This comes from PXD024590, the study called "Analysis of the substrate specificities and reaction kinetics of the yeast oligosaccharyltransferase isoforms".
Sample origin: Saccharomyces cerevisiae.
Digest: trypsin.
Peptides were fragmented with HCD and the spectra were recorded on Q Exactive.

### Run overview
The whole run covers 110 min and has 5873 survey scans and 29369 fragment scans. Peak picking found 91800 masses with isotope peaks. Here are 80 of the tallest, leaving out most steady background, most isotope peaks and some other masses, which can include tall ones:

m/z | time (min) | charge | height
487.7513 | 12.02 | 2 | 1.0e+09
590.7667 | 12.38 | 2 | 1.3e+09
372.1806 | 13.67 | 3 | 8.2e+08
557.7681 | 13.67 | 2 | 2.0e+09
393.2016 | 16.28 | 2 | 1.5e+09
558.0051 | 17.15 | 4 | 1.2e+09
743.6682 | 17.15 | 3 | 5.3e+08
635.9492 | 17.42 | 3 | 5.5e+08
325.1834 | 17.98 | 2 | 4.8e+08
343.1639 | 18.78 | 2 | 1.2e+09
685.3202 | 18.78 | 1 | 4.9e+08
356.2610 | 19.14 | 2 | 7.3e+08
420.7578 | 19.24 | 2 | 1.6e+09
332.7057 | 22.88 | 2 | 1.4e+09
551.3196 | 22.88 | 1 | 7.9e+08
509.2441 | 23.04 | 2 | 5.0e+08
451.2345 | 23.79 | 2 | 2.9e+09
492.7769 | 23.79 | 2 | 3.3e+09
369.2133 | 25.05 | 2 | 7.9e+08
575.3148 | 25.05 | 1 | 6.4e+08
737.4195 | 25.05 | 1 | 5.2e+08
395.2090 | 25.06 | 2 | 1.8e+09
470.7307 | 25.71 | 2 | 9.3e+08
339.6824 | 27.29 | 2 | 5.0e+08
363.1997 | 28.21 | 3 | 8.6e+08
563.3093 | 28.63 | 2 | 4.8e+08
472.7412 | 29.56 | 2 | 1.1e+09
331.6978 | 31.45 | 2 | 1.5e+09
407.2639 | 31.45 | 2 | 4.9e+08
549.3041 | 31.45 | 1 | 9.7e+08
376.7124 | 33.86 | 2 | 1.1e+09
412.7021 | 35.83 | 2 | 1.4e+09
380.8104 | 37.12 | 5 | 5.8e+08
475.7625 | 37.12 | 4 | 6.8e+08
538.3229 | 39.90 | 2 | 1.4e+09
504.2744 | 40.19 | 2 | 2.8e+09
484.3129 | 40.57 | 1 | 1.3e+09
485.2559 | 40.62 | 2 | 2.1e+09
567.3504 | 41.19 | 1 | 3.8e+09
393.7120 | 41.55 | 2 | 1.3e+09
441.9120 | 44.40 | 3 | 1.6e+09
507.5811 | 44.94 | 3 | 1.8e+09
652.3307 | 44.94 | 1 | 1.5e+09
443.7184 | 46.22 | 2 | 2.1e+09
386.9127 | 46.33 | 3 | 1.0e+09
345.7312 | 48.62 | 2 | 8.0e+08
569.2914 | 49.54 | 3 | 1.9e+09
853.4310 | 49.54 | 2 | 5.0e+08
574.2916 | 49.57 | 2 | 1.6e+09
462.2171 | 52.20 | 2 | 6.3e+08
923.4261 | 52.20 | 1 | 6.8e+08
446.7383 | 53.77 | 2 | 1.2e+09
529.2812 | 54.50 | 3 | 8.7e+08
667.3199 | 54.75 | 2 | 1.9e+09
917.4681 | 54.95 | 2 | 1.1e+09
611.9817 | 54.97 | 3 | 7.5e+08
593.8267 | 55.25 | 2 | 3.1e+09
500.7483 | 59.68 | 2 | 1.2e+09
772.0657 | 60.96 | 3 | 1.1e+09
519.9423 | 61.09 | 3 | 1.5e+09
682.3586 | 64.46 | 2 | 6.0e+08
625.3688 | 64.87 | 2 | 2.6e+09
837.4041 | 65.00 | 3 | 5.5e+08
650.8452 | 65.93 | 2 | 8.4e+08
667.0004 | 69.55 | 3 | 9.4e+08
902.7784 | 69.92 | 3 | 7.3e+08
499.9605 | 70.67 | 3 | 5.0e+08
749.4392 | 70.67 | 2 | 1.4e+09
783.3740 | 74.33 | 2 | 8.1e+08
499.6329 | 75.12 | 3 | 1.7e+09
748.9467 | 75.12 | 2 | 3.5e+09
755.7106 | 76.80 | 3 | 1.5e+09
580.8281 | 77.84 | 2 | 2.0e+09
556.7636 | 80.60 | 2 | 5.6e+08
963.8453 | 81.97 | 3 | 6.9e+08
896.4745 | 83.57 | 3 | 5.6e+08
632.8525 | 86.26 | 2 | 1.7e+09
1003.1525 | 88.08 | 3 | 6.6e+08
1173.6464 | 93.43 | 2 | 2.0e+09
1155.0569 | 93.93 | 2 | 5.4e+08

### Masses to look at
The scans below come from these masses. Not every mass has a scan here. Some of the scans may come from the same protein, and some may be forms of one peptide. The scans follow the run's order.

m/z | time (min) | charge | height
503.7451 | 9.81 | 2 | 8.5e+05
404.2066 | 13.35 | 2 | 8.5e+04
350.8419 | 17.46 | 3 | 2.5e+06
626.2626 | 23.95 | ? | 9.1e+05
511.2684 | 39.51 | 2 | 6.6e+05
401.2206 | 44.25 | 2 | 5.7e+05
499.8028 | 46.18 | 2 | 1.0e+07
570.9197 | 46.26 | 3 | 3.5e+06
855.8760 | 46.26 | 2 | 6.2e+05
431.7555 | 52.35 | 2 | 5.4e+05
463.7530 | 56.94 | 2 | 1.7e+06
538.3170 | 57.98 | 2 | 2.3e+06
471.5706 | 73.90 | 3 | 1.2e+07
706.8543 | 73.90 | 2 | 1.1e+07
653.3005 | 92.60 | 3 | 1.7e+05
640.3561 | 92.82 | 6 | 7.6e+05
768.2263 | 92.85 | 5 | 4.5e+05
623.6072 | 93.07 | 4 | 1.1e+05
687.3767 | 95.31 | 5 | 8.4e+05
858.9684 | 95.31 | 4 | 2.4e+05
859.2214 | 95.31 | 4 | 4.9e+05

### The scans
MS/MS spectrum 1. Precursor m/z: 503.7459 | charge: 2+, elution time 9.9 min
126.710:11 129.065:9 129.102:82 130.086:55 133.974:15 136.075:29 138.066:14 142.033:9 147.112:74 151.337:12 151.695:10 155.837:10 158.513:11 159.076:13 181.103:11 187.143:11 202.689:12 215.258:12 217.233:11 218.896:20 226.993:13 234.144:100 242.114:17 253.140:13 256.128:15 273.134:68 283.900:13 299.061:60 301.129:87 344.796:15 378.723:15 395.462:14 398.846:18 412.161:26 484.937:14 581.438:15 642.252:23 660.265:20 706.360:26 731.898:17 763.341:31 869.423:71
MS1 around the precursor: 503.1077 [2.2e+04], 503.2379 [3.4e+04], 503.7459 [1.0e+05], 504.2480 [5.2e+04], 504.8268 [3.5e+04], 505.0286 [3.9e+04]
Proposed sequence: HYEETISK (confidence 99%)
From: Syntaxin UFE1 (UFE1, P41834)
Annotated peaks: 147.112 [y1] | 234.144 [y2] | 706.360 [y6] | 869.423 [y7] | 301.129 [b2] | 660.265 [b5] | 129.102 [y1-H2O] | 130.086 [y1-NH3] | 412.161 [b3-H2O] | 642.252 [b5-H2O] | 273.134 [a2] | 136.075 [Imm-Y]

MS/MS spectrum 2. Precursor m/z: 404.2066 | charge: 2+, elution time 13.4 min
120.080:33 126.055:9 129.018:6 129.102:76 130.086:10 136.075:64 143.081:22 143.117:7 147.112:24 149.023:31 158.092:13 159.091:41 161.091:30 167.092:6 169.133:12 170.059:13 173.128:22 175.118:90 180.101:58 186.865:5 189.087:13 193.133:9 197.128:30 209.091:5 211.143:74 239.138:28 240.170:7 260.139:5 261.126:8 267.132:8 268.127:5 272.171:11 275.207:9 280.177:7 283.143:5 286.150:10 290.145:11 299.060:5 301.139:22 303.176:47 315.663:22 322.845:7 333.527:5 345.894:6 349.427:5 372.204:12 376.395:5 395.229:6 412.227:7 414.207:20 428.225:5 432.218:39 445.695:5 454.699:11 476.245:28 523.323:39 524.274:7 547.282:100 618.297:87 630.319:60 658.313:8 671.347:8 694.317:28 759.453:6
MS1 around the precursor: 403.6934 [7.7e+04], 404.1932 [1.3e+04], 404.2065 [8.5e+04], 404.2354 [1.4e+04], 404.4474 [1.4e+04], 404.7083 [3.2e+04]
Proposed sequence: IM[Oxidation]ASVDR (confidence 99%)
From: Altered inheritance rate of mitochondria protein 25 (AIM25, P47140)
Annotated peaks: 175.118 [y1] | 290.145 [y2] | 476.245 [y4] | 547.282 [y5] | 694.317 [y6] | 261.126 [b2] | 158.092 [y1-NH3] | 630.319 [y6-CH4SO] | 197.128 [b2-CH4SO] | 372.204 [prec-CH4SO^2]

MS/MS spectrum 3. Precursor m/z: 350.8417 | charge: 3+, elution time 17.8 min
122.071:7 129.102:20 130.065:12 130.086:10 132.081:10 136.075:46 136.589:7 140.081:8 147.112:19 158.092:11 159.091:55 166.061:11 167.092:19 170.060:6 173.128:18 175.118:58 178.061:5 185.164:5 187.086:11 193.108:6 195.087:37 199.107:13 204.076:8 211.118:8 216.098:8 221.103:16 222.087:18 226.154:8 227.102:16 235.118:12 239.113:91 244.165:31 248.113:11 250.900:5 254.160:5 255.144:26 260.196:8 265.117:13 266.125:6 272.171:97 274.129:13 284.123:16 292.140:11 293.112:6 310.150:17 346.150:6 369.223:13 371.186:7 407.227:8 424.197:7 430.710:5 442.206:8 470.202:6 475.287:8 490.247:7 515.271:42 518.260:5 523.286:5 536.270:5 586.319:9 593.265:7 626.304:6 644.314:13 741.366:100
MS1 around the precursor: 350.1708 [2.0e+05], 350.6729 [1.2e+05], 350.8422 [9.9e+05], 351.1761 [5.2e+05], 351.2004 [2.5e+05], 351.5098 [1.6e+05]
Proposed sequence: ATHPEGWPR (confidence 99%)
From: Medium-chain fatty acid ethyl ester synthase/esterase 2 (EHT1, P38295)
Annotated peaks: 175.118 [y1] | 272.171 [y2] | 136.589 [y2^2] | 515.271 [y4] | 644.314 [y5] | 741.366 [y6] | 371.186 [y6^2] | 310.150 [b3] | 593.265 [b6] | 158.092 [y1-NH3] | 254.160 [y2-H2O] | 255.144 [y2-NH3] | 626.304 [y5-H2O] | 430.710 [y7-H2O^2] | 292.140 [b3-H2O] | 199.107 [int(PE-CO)] | 211.118 [int(TH-CO)] | 221.103 [int(TH-H2O)] | 227.102 [int(PE)] | 235.118 [int(HP)] | 239.113 [int(TH)] | 284.123 [int(PEG)] | 470.202 [int(PEGW)] | 159.091 [Imm-W]

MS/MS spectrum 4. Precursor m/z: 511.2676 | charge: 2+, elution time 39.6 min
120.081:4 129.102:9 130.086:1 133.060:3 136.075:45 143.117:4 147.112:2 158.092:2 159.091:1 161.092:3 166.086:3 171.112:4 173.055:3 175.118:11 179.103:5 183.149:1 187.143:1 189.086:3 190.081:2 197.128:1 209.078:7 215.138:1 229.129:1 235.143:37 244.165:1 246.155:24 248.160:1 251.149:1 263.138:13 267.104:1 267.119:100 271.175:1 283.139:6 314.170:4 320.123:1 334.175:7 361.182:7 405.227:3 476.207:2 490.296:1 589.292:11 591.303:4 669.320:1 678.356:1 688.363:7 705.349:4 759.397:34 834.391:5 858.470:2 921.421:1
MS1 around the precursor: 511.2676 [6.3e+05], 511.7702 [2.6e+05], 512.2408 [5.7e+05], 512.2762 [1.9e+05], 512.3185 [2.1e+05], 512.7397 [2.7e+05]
Proposed sequence: YVAVIDDAR (confidence 99%)
From: Syntaxin UFE1 (UFE1, P41834)
Annotated peaks: 175.118 [y1] | 246.155 [y2] | 361.182 [y3] | 476.207 [y4] | 589.292 [y5] | 688.363 [y6] | 759.397 [y7] | 858.470 [y8] | 263.138 [b2] | 334.175 [b3] | 158.092 [y1-NH3] | 229.129 [y2-NH3] | 235.143 [a2] | 143.117 [int(VA-CO)] | 171.112 [int(VA)] | 136.075 [Imm-Y]

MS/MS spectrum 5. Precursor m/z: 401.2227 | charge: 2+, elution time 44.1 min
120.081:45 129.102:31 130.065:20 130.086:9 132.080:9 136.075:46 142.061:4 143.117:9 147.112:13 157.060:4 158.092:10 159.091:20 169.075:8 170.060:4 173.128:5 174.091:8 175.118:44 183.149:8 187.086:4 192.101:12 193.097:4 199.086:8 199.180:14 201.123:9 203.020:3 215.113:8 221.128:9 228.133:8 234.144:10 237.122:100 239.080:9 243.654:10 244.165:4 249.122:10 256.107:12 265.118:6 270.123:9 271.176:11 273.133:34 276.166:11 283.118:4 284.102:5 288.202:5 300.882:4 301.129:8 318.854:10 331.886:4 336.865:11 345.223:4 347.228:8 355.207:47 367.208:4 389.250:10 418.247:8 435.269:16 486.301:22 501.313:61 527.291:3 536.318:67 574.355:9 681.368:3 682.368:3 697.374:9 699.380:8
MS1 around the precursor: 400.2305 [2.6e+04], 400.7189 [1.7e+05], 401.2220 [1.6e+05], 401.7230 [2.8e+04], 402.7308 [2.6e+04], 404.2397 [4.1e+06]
Proposed sequence: no confident match

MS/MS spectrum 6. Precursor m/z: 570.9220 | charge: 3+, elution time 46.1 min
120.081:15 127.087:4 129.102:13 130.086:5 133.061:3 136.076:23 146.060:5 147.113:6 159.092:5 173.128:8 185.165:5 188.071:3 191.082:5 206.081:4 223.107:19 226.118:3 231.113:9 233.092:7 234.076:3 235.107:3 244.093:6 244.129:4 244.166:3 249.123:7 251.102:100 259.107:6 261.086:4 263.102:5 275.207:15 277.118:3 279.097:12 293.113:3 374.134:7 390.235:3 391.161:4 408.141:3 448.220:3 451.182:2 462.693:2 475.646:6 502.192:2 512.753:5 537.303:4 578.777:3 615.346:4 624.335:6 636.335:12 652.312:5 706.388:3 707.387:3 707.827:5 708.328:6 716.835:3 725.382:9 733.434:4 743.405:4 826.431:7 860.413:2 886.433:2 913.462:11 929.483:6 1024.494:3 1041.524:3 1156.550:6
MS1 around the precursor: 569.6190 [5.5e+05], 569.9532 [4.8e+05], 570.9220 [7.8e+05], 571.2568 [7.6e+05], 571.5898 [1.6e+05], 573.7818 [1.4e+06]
Proposed sequence: DYEFDQSTTSFDKK (confidence 99%)
From: Medium-chain fatty acid ethyl ester synthase/esterase 2 (EHT1, P38295)
Annotated peaks: 147.113 [y1] | 275.207 [y2] | 390.235 [y3] | 537.303 [y4] | 624.335 [y5] | 725.382 [y6] | 826.431 [y7] | 913.462 [y8] | 1041.524 [y9] | 1156.550 [y10] | 578.777 [y10^2] | 652.312 [y11^2] | 716.835 [y12^2] | 279.097 [b2] | 408.141 [b3] | 129.102 [y1-H2O] | 130.086 [y1-NH3] | 1024.494 [y9-NH3] | 512.753 [y9-NH3^2] | 707.827 [y12-H2O^2] | 261.086 [b2-H2O] | 251.102 [a2] | 235.107 [int(SF)] | 244.093 [int(DQ)] | 244.129 [int(DK)] | 249.123 [int(EF-CO)] | 259.107 [int(EF-H2O)] | 263.102 [int(FD)] | 277.118 [int(EF)] | 293.113 [int(YE)] | 391.161 [int(FDQ)] | 451.182 [int(TSFD)] | 120.081 [Imm-F] | 136.076 [Imm-Y] | 708.328 [y12-H2O^2 isotope]

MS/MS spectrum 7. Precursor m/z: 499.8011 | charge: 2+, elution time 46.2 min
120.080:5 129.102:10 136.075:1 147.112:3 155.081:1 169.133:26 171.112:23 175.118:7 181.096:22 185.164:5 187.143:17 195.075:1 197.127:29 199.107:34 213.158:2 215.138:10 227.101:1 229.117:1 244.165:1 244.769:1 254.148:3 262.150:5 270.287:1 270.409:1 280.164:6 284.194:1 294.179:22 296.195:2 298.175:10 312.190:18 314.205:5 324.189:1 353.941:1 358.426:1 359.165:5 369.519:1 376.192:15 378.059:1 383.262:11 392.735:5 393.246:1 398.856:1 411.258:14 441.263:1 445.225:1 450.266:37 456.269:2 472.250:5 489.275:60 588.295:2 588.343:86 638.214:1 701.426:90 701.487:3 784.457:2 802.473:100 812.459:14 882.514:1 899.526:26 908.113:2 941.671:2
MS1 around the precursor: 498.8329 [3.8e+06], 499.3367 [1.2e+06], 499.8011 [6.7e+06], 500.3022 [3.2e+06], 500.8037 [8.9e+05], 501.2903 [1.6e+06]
Proposed sequence: VPTLVINSR (confidence 90%)
From: Medium-chain fatty acid ethyl ester synthase/esterase 2 (EHT1, P38295)
Annotated peaks: 175.118 [y1] | 262.150 [y2] | 376.192 [y3] | 489.275 [y4] | 588.343 [y5] | 701.426 [y6] | 802.473 [y7] | 899.526 [y8] | 450.266 [y8^2] | 197.127 [b2] | 298.175 [b3] | 411.258 [b4] | 359.165 [y3-NH3] | 472.250 [y4-NH3] | 784.457 [y7-H2O] | 392.735 [y7-H2O^2] | 441.263 [y8-H2O^2] | 280.164 [b3-H2O] | 393.246 [b4-H2O] | 169.133 [a2] | 383.262 [a4] | 171.112 [int(PT-CO)] | 181.096 [int(PT-H2O)] | 185.164 [int(LV-CO)] | 187.143 [int(TL-CO)] | 199.107 [int(PT)] | 213.158 [int(LV)] | 215.138 [int(TL)] | 294.179 [int(PTL-H2O)] | 296.195 [int(TLV-H2O)] | 312.190 [int(PTL)] | 314.205 [int(TLV)]

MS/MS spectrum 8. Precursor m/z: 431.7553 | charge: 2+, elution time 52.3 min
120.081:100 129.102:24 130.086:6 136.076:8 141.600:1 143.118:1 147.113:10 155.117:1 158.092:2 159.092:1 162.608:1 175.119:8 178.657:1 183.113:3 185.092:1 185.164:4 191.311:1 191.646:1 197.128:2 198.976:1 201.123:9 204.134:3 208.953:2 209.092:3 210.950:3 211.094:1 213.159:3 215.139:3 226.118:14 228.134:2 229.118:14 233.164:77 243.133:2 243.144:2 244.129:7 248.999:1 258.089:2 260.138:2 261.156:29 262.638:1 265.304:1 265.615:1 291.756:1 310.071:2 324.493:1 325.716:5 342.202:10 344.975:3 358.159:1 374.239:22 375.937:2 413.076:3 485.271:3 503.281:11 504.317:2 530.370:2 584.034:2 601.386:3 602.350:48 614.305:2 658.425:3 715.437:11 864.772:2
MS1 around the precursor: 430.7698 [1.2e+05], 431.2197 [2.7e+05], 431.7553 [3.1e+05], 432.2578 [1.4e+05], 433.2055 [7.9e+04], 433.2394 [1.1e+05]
Proposed sequence: FLVELNK (confidence 99%)
From: Syntaxin UFE1 (UFE1, P41834)
Annotated peaks: 147.113 [y1] | 374.239 [y3] | 503.281 [y4] | 715.437 [y6] | 261.156 [b2] | 602.350 [b5] | 129.102 [y1-H2O] | 130.086 [y1-NH3] | 243.144 [y2-H2O] | 244.129 [y2-NH3] | 485.271 [y4-H2O] | 233.164 [a2] | 185.164 [int(LV-CO)] | 201.123 [int(VE-CO)] | 213.159 [int(LV)] | 215.139 [int(EL-CO)] | 228.134 [int(LN)] | 229.118 [int(VE)] | 243.133 [int(EL)] | 342.202 [int(LVE)] | 120.081 [Imm-F]

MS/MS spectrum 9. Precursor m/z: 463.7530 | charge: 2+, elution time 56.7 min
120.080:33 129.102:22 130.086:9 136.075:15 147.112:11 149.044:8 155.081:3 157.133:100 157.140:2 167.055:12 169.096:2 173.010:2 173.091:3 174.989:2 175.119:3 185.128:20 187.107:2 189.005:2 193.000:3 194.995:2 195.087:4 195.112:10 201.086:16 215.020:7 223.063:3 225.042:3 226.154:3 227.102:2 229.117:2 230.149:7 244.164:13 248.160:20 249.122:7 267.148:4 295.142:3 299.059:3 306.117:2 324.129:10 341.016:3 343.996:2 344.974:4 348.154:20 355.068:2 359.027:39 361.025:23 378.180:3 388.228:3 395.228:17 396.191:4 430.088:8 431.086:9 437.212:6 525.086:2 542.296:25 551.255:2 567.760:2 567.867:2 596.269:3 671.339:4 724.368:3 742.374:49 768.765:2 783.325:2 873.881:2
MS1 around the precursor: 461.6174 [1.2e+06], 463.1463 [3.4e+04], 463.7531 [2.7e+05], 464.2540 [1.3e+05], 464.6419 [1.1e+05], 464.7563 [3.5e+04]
Proposed sequence: AIAEFFTK (confidence 99%)
From: Medium-chain fatty acid ethyl ester synthase/esterase 2 (EHT1, P38295)
Annotated peaks: 147.112 [y1] | 248.160 [y2] | 395.228 [y3] | 542.296 [y4] | 671.339 [y5] | 742.374 [y6] | 185.128 [b2] | 129.102 [y1-H2O] | 130.086 [y1-NH3] | 230.149 [y2-H2O] | 724.368 [y6-H2O] | 157.133 [a2] | 173.091 [int(AE-CO)] | 201.086 [int(AE)] | 249.122 [int(FT)] | 267.148 [int(FF-CO)] | 295.142 [int(FF)] | 348.154 [int(AEF)] | 378.180 [int(FFT-H2O)] | 396.191 [int(FFT)] | 120.080 [Imm-F]

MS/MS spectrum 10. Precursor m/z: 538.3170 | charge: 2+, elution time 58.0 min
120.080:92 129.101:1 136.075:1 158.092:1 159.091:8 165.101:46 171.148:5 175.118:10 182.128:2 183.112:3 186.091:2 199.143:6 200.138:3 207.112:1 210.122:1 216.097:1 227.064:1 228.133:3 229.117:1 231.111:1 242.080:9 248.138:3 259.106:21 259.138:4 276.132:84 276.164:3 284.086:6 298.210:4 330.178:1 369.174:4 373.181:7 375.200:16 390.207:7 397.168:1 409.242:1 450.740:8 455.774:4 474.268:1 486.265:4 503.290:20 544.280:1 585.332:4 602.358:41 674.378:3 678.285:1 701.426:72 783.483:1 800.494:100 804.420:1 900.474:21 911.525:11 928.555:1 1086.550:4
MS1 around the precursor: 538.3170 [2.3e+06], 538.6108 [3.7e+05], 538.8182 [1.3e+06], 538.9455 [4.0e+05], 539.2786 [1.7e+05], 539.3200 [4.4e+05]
Proposed sequence: FQVVVLNTR (confidence 99%)
From: Medium-chain fatty acid ethyl ester synthase/esterase 2 (EHT1, P38295)
Annotated peaks: 175.118 [y1] | 276.164 [y2] | 390.207 [y3] | 503.290 [y4] | 602.358 [y5] | 701.426 [y6] | 800.494 [y7] | 928.555 [y8] | 276.132 [b2] | 375.200 [b3] | 474.268 [b4] | 158.092 [y1-NH3] | 259.138 [y2-NH3] | 373.181 [y3-NH3] | 486.265 [y4-NH3] | 585.332 [y5-NH3] | 911.525 [y8-NH3] | 455.774 [y8-H2O^2] | 259.106 [b2-NH3] | 248.138 [a2] | 171.148 [int(VV-CO)] | 199.143 [int(VV)] | 200.138 [int(QV-CO)] | 216.097 [int(NT)] | 228.133 [int(QV)] | 298.210 [int(VVV)] | 120.080 [Imm-F]

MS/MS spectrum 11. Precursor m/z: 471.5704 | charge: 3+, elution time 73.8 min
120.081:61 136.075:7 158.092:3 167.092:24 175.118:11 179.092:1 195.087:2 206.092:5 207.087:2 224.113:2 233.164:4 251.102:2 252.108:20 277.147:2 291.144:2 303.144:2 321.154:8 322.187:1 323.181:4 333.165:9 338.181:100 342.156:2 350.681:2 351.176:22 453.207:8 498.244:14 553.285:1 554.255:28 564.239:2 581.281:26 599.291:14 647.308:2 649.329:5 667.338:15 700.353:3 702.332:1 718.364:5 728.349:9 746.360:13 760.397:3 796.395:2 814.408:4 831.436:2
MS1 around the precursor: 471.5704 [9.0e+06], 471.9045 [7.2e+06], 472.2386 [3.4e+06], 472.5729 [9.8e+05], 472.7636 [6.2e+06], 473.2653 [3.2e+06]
Proposed sequence: LASPSNPNFFYR (confidence 85%) / something unlisted (confidence 15%)
From: M-phase inducer phosphatase (MIH1, P23748)
Annotated peaks: 175.118 [y1] | 338.181 [y2] | 746.360 [y5] | 667.338 [b7] | 158.092 [y1-NH3] | 321.154 [y2-NH3] | 649.329 [b7-H2O] | 120.081 [Imm-F] | 136.075 [Imm-Y]

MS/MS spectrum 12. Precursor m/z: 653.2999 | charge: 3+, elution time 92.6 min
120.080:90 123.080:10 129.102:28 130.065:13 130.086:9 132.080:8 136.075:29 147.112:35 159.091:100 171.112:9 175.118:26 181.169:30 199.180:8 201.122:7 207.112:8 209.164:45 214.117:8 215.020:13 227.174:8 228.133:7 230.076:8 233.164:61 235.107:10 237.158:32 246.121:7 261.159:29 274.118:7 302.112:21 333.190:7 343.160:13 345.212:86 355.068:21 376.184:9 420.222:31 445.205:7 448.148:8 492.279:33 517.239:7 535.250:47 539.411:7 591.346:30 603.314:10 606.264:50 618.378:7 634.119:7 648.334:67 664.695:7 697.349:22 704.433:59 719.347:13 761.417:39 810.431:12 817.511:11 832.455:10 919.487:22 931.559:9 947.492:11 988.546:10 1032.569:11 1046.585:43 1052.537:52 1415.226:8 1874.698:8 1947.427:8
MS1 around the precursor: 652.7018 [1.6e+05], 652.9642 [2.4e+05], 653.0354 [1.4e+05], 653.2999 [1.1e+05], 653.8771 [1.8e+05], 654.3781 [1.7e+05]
Proposed sequence: FSDGGVC[Carbamidomethyl]TADWLIDSWK via the M+1 peak (confidence 99%)
From: Medium-chain fatty acid ethyl ester synthase/esterase 2 (EHT1, P38295)
Annotated peaks: 147.112 [y1] | 333.190 [y2] | 420.222 [y3] | 535.250 [y4] | 648.334 [y5] | 761.417 [y6] | 947.492 [y7] | 235.107 [b2] | 129.102 [y1-H2O] | 130.086 [y1-NH3] | 517.239 [y4-H2O] | 207.112 [a2] | 214.117 [int(GGV)] | 230.076 [int(DGG)] | 448.148 [int(C[Carbamidomethyl]TAD)] | 120.080 [Imm-F] | 159.091 [Imm-W]

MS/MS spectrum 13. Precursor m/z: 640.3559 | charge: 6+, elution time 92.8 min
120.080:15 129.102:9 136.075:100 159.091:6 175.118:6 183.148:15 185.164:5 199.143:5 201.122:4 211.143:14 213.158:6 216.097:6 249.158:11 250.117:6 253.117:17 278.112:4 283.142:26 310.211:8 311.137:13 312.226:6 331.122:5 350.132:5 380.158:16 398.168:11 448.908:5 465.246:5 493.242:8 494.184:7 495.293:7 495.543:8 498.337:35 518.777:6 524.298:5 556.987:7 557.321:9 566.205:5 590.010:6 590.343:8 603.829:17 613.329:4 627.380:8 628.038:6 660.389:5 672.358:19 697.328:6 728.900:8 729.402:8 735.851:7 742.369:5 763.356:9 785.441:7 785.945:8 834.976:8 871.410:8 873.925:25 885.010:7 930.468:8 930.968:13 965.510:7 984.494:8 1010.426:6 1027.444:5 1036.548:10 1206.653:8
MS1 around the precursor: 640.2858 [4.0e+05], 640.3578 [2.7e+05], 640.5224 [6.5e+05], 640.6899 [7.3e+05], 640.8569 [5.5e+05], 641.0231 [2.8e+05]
Proposed sequence: YLKDNELEELREVDLPLVVILHGLAGGSHEPIIR (confidence 90%)
From: Medium-chain fatty acid ethyl ester synthase/esterase 2 (EHT1, P38295)
Annotated peaks: 175.118 [y1] | 498.337 [y4] | 627.380 [y5] | 965.510 [y9] | 1036.548 [y10] | 518.777 [y10^2] | 1206.653 [y12] | 603.829 [y12^2] | 672.358 [y13^2] | 728.900 [y14^2] | 785.441 [y15^2] | 834.976 [y16^2] | 556.987 [y16^3] | 590.010 [y17^3] | 763.356 [b6] | 873.925 [b14^2] | 930.468 [b15^2] | 249.158 [a2] | 183.148 [int(LP-CO)] | 185.164 [int(LV-CO)] | 199.143 [int(VV)] | 211.143 [int(LP)] | 213.158 [int(LV)] | 310.211 [int(PLV)] | 312.226 [int(LVV)] | 136.075 [Imm-Y] | 557.321 [y16^3 isotope] | 590.343 [y17^3 isotope] | 729.402 [y14^2 isotope] | 785.945 [y15^2 isotope] | 930.968 [b15^2 isotope]

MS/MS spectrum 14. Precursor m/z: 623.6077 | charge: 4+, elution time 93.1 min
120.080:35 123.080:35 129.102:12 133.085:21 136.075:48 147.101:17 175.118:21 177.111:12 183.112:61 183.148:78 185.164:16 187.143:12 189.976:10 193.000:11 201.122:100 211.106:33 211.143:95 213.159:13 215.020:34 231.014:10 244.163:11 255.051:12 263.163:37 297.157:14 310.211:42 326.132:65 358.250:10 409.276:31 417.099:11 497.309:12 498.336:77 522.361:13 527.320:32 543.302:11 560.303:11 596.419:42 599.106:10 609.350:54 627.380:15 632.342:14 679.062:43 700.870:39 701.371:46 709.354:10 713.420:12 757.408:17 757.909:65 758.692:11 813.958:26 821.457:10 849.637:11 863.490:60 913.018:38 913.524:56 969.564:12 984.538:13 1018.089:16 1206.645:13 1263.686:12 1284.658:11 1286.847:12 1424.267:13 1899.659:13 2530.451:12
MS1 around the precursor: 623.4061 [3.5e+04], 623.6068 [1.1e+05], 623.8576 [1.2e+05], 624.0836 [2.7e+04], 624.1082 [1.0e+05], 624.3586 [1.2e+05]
Compared with scan 13, this peptide measures about 1345.69 Da lighter. Shared peaks include that scan's y1, y4 and y5.
Proposed sequence: EVDLPLVVILHGLAGGSH[Carbamidomethyl]EPIIR (confidence 85%) / something unlisted (confidence 15%)
From: Medium-chain fatty acid ethyl ester synthase/esterase 2 (EHT1, P38295)
Annotated peaks: 175.118 [y1] | 498.336 [y4] | 627.380 [y5] | 821.457 [y6] | 1206.645 [y11] | 1263.686 [y12] | 632.342 [y12^2] | 700.870 [y13^2] | 757.408 [y14^2] | 813.958 [y15^2] | 863.490 [y16^2] | 913.018 [y17^2] | 969.564 [y18^2] | 1018.089 [y19^2] | 679.062 [y19^3] | 211.106 [b2-H2O] | 326.132 [b3-H2O] | 201.122 [a2] | 310.211 [int(PLV)] | 409.276 [int(PLVV)] | 522.361 [int(PLVVI)] | 701.371 [y13^2 isotope] | 913.524 [y17^2 isotope]

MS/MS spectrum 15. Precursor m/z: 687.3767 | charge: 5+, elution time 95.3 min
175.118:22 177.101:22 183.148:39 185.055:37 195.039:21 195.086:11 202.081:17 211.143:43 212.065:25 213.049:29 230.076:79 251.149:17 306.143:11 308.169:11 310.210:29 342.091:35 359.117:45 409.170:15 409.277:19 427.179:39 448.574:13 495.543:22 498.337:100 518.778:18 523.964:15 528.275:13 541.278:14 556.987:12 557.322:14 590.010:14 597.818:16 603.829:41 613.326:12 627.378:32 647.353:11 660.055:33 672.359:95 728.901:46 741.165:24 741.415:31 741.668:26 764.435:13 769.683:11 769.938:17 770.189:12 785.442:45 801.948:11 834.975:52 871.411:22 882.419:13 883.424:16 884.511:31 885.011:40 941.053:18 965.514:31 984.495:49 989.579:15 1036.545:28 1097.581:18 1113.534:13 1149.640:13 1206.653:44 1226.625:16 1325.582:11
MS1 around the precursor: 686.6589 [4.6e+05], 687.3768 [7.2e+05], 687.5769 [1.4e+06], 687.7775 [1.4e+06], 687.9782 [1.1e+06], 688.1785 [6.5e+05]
Relative to scan 13, the neutral mass is about 404.24 Da lighter. Shared peaks include that scan's y12, y12^2, y13^2, y14^2, y15^2, y16^2, y16^3 and y17^3. Moved by the same mass: that scan's b6 to 359.117 (b3 here).
Proposed sequence: DNELEELREVDLPLVVILHGLAGGSHEPIIR (confidence 99%)
From: Medium-chain fatty acid ethyl ester synthase/esterase 2 (EHT1, P38295)
Annotated peaks: 175.118 [y1] | 498.337 [y4] | 627.378 [y5] | 764.435 [y6] | 965.514 [y9] | 1036.545 [y10] | 518.778 [y10^2] | 1149.640 [y11] | 1206.653 [y12] | 603.829 [y12^2] | 672.359 [y13^2] | 448.574 [y13^3] | 728.901 [y14^2] | 785.442 [y15^2] | 523.964 [y15^3] | 834.975 [y16^2] | 556.987 [y16^3] | 884.511 [y17^2] | 590.010 [y17^3] | 941.053 [y18^2] | 989.579 [y19^2] | 660.055 [y19^3] | 230.076 [b2] | 359.117 [b3] | 212.065 [b2-H2O] | 213.049 [b2-NH3] | 342.091 [b3-NH3] | 1325.582 [b11-NH3] | 202.081 [a2] | 183.148 [int(LP-CO)] | 195.086 [int(HG)] | 211.143 [int(LP)] | 251.149 [int(LH)] | 308.169 [int(LHG)] | 310.210 [int(PLV)] | 409.277 [int(PLVV)] | 528.275 [int(EELR)] | 557.322 [y16^3 isotope] | 885.011 [y17^2 isotope]

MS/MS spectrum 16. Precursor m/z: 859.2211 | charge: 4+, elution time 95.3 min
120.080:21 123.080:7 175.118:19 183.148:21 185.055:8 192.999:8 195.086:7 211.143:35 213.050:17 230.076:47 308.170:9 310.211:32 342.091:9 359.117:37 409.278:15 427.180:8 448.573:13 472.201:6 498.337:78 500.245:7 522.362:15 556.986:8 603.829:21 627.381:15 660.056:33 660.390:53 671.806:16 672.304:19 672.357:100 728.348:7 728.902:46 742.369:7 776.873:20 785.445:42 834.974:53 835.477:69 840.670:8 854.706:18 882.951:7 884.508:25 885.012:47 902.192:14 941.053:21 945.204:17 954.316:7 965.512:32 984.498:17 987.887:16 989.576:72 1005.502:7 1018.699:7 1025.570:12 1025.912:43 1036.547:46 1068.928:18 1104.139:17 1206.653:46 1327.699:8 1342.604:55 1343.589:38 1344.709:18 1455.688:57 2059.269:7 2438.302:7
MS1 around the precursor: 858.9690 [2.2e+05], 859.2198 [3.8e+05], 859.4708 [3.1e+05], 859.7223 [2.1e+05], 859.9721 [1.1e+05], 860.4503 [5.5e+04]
Proposed sequence: DNELEELREVDLPLVVILHGLAGGSHEPIIR via the M+1 peak (confidence 99%)
From: Medium-chain fatty acid ethyl ester synthase/esterase 2 (EHT1, P38295)
Annotated peaks: 175.118 [y1] | 498.337 [y4] | 627.381 [y5] | 965.512 [y9] | 1036.547 [y10] | 1206.653 [y12] | 603.829 [y12^2] | 672.357 [y13^2] | 448.573 [y13^3] | 728.902 [y14^2] | 785.445 [y15^2] | 834.974 [y16^2] | 556.986 [y16^3] | 884.508 [y17^2] | 941.053 [y18^2] | 989.576 [y19^2] | 660.056 [y19^3] | 987.887 [y27^3] | 1025.570 [y28^3] | 230.076 [b2] | 359.117 [b3] | 472.201 [b4] | 1342.604 [b11] | 671.806 [b11^2] | 1455.688 [b12] | 728.348 [b12^2] | 776.873 [b13^2] | 882.951 [b15^2] | 213.050 [b2-NH3] | 342.091 [b3-NH3] | 854.706 [prec-NH3^4] | 183.148 [int(LP-CO)] | 195.086 [int(HG)] | 211.143 [int(LP)] | 308.170 [int(LHG)] | 310.211 [int(PLV)] | 409.278 [int(PLVV)] | 500.245 [int(REVD)] | 522.362 [int(PLVVI)] | 660.390 [y19^3 isotope] | 672.304 [b11^2 isotope] | 835.477 [y16^2 isotope] | 885.012 [y17^2 isotope] | 1025.912 [y28^3 isotope]

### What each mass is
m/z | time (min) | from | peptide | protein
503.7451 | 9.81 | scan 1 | HYEETISK | UFE1
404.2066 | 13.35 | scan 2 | IM[Oxidation]ASVDR | AIM25
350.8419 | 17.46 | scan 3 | ATHPEGWPR | EHT1
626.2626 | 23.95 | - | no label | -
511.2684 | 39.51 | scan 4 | YVAVIDDAR | UFE1
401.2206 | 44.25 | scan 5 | no label | -
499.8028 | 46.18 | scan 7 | VPTLVINSR | EHT1
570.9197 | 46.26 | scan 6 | DYEFDQSTTSFDKK | EHT1
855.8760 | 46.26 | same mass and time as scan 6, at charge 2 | DYEFDQSTTSFDKK | EHT1
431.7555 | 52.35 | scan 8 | FLVELNK | UFE1
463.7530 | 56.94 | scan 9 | AIAEFFTK | EHT1
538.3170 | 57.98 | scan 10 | FQVVVLNTR | EHT1
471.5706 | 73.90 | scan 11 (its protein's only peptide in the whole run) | LASPSNPNFFYR | MIH1 (rests on one peptide)
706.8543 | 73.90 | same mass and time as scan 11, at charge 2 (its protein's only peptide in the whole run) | LASPSNPNFFYR | MIH1 (rests on one peptide)
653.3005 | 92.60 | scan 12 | FSDGGVC[Carbamidomethyl]TADWLIDSWK via the M+1 peak | EHT1
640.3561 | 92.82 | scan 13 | YLKDNELEELREVDLPLVVILHGLAGGSHEPIIR | EHT1
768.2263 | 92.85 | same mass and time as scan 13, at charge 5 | YLKDNELEELREVDLPLVVILHGLAGGSHEPIIR | EHT1
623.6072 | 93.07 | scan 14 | EVDLPLVVILHGLAGGSH[Carbamidomethyl]EPIIR | EHT1
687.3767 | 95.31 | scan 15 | DNELEELREVDLPLVVILHGLAGGSHEPIIR | EHT1
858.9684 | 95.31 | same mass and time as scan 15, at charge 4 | DNELEELREVDLPLVVILHGLAGGSHEPIIR | EHT1
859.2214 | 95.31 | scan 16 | DNELEELREVDLPLVVILHGLAGGSHEPIIR via the M+1 peak | EHT1

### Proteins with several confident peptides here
- Scans 1, 4 and 8: 3 peptides of Syntaxin UFE1 (UFE1, P41834). These scans cover residues 12-20, 61-67 and 231-238 of its 346 residues.
- Scans 3, 6, 7, 9, 10, 12, 13, 14, 15 and 16: 9 peptides of Medium-chain fatty acid ethyl ester synthase/esterase 2 (EHT1, P38295). These scans cover residues 97-113, 115-128, 136-144, 151-184, 196-204, 385-393 and 438-445 of its 451 residues.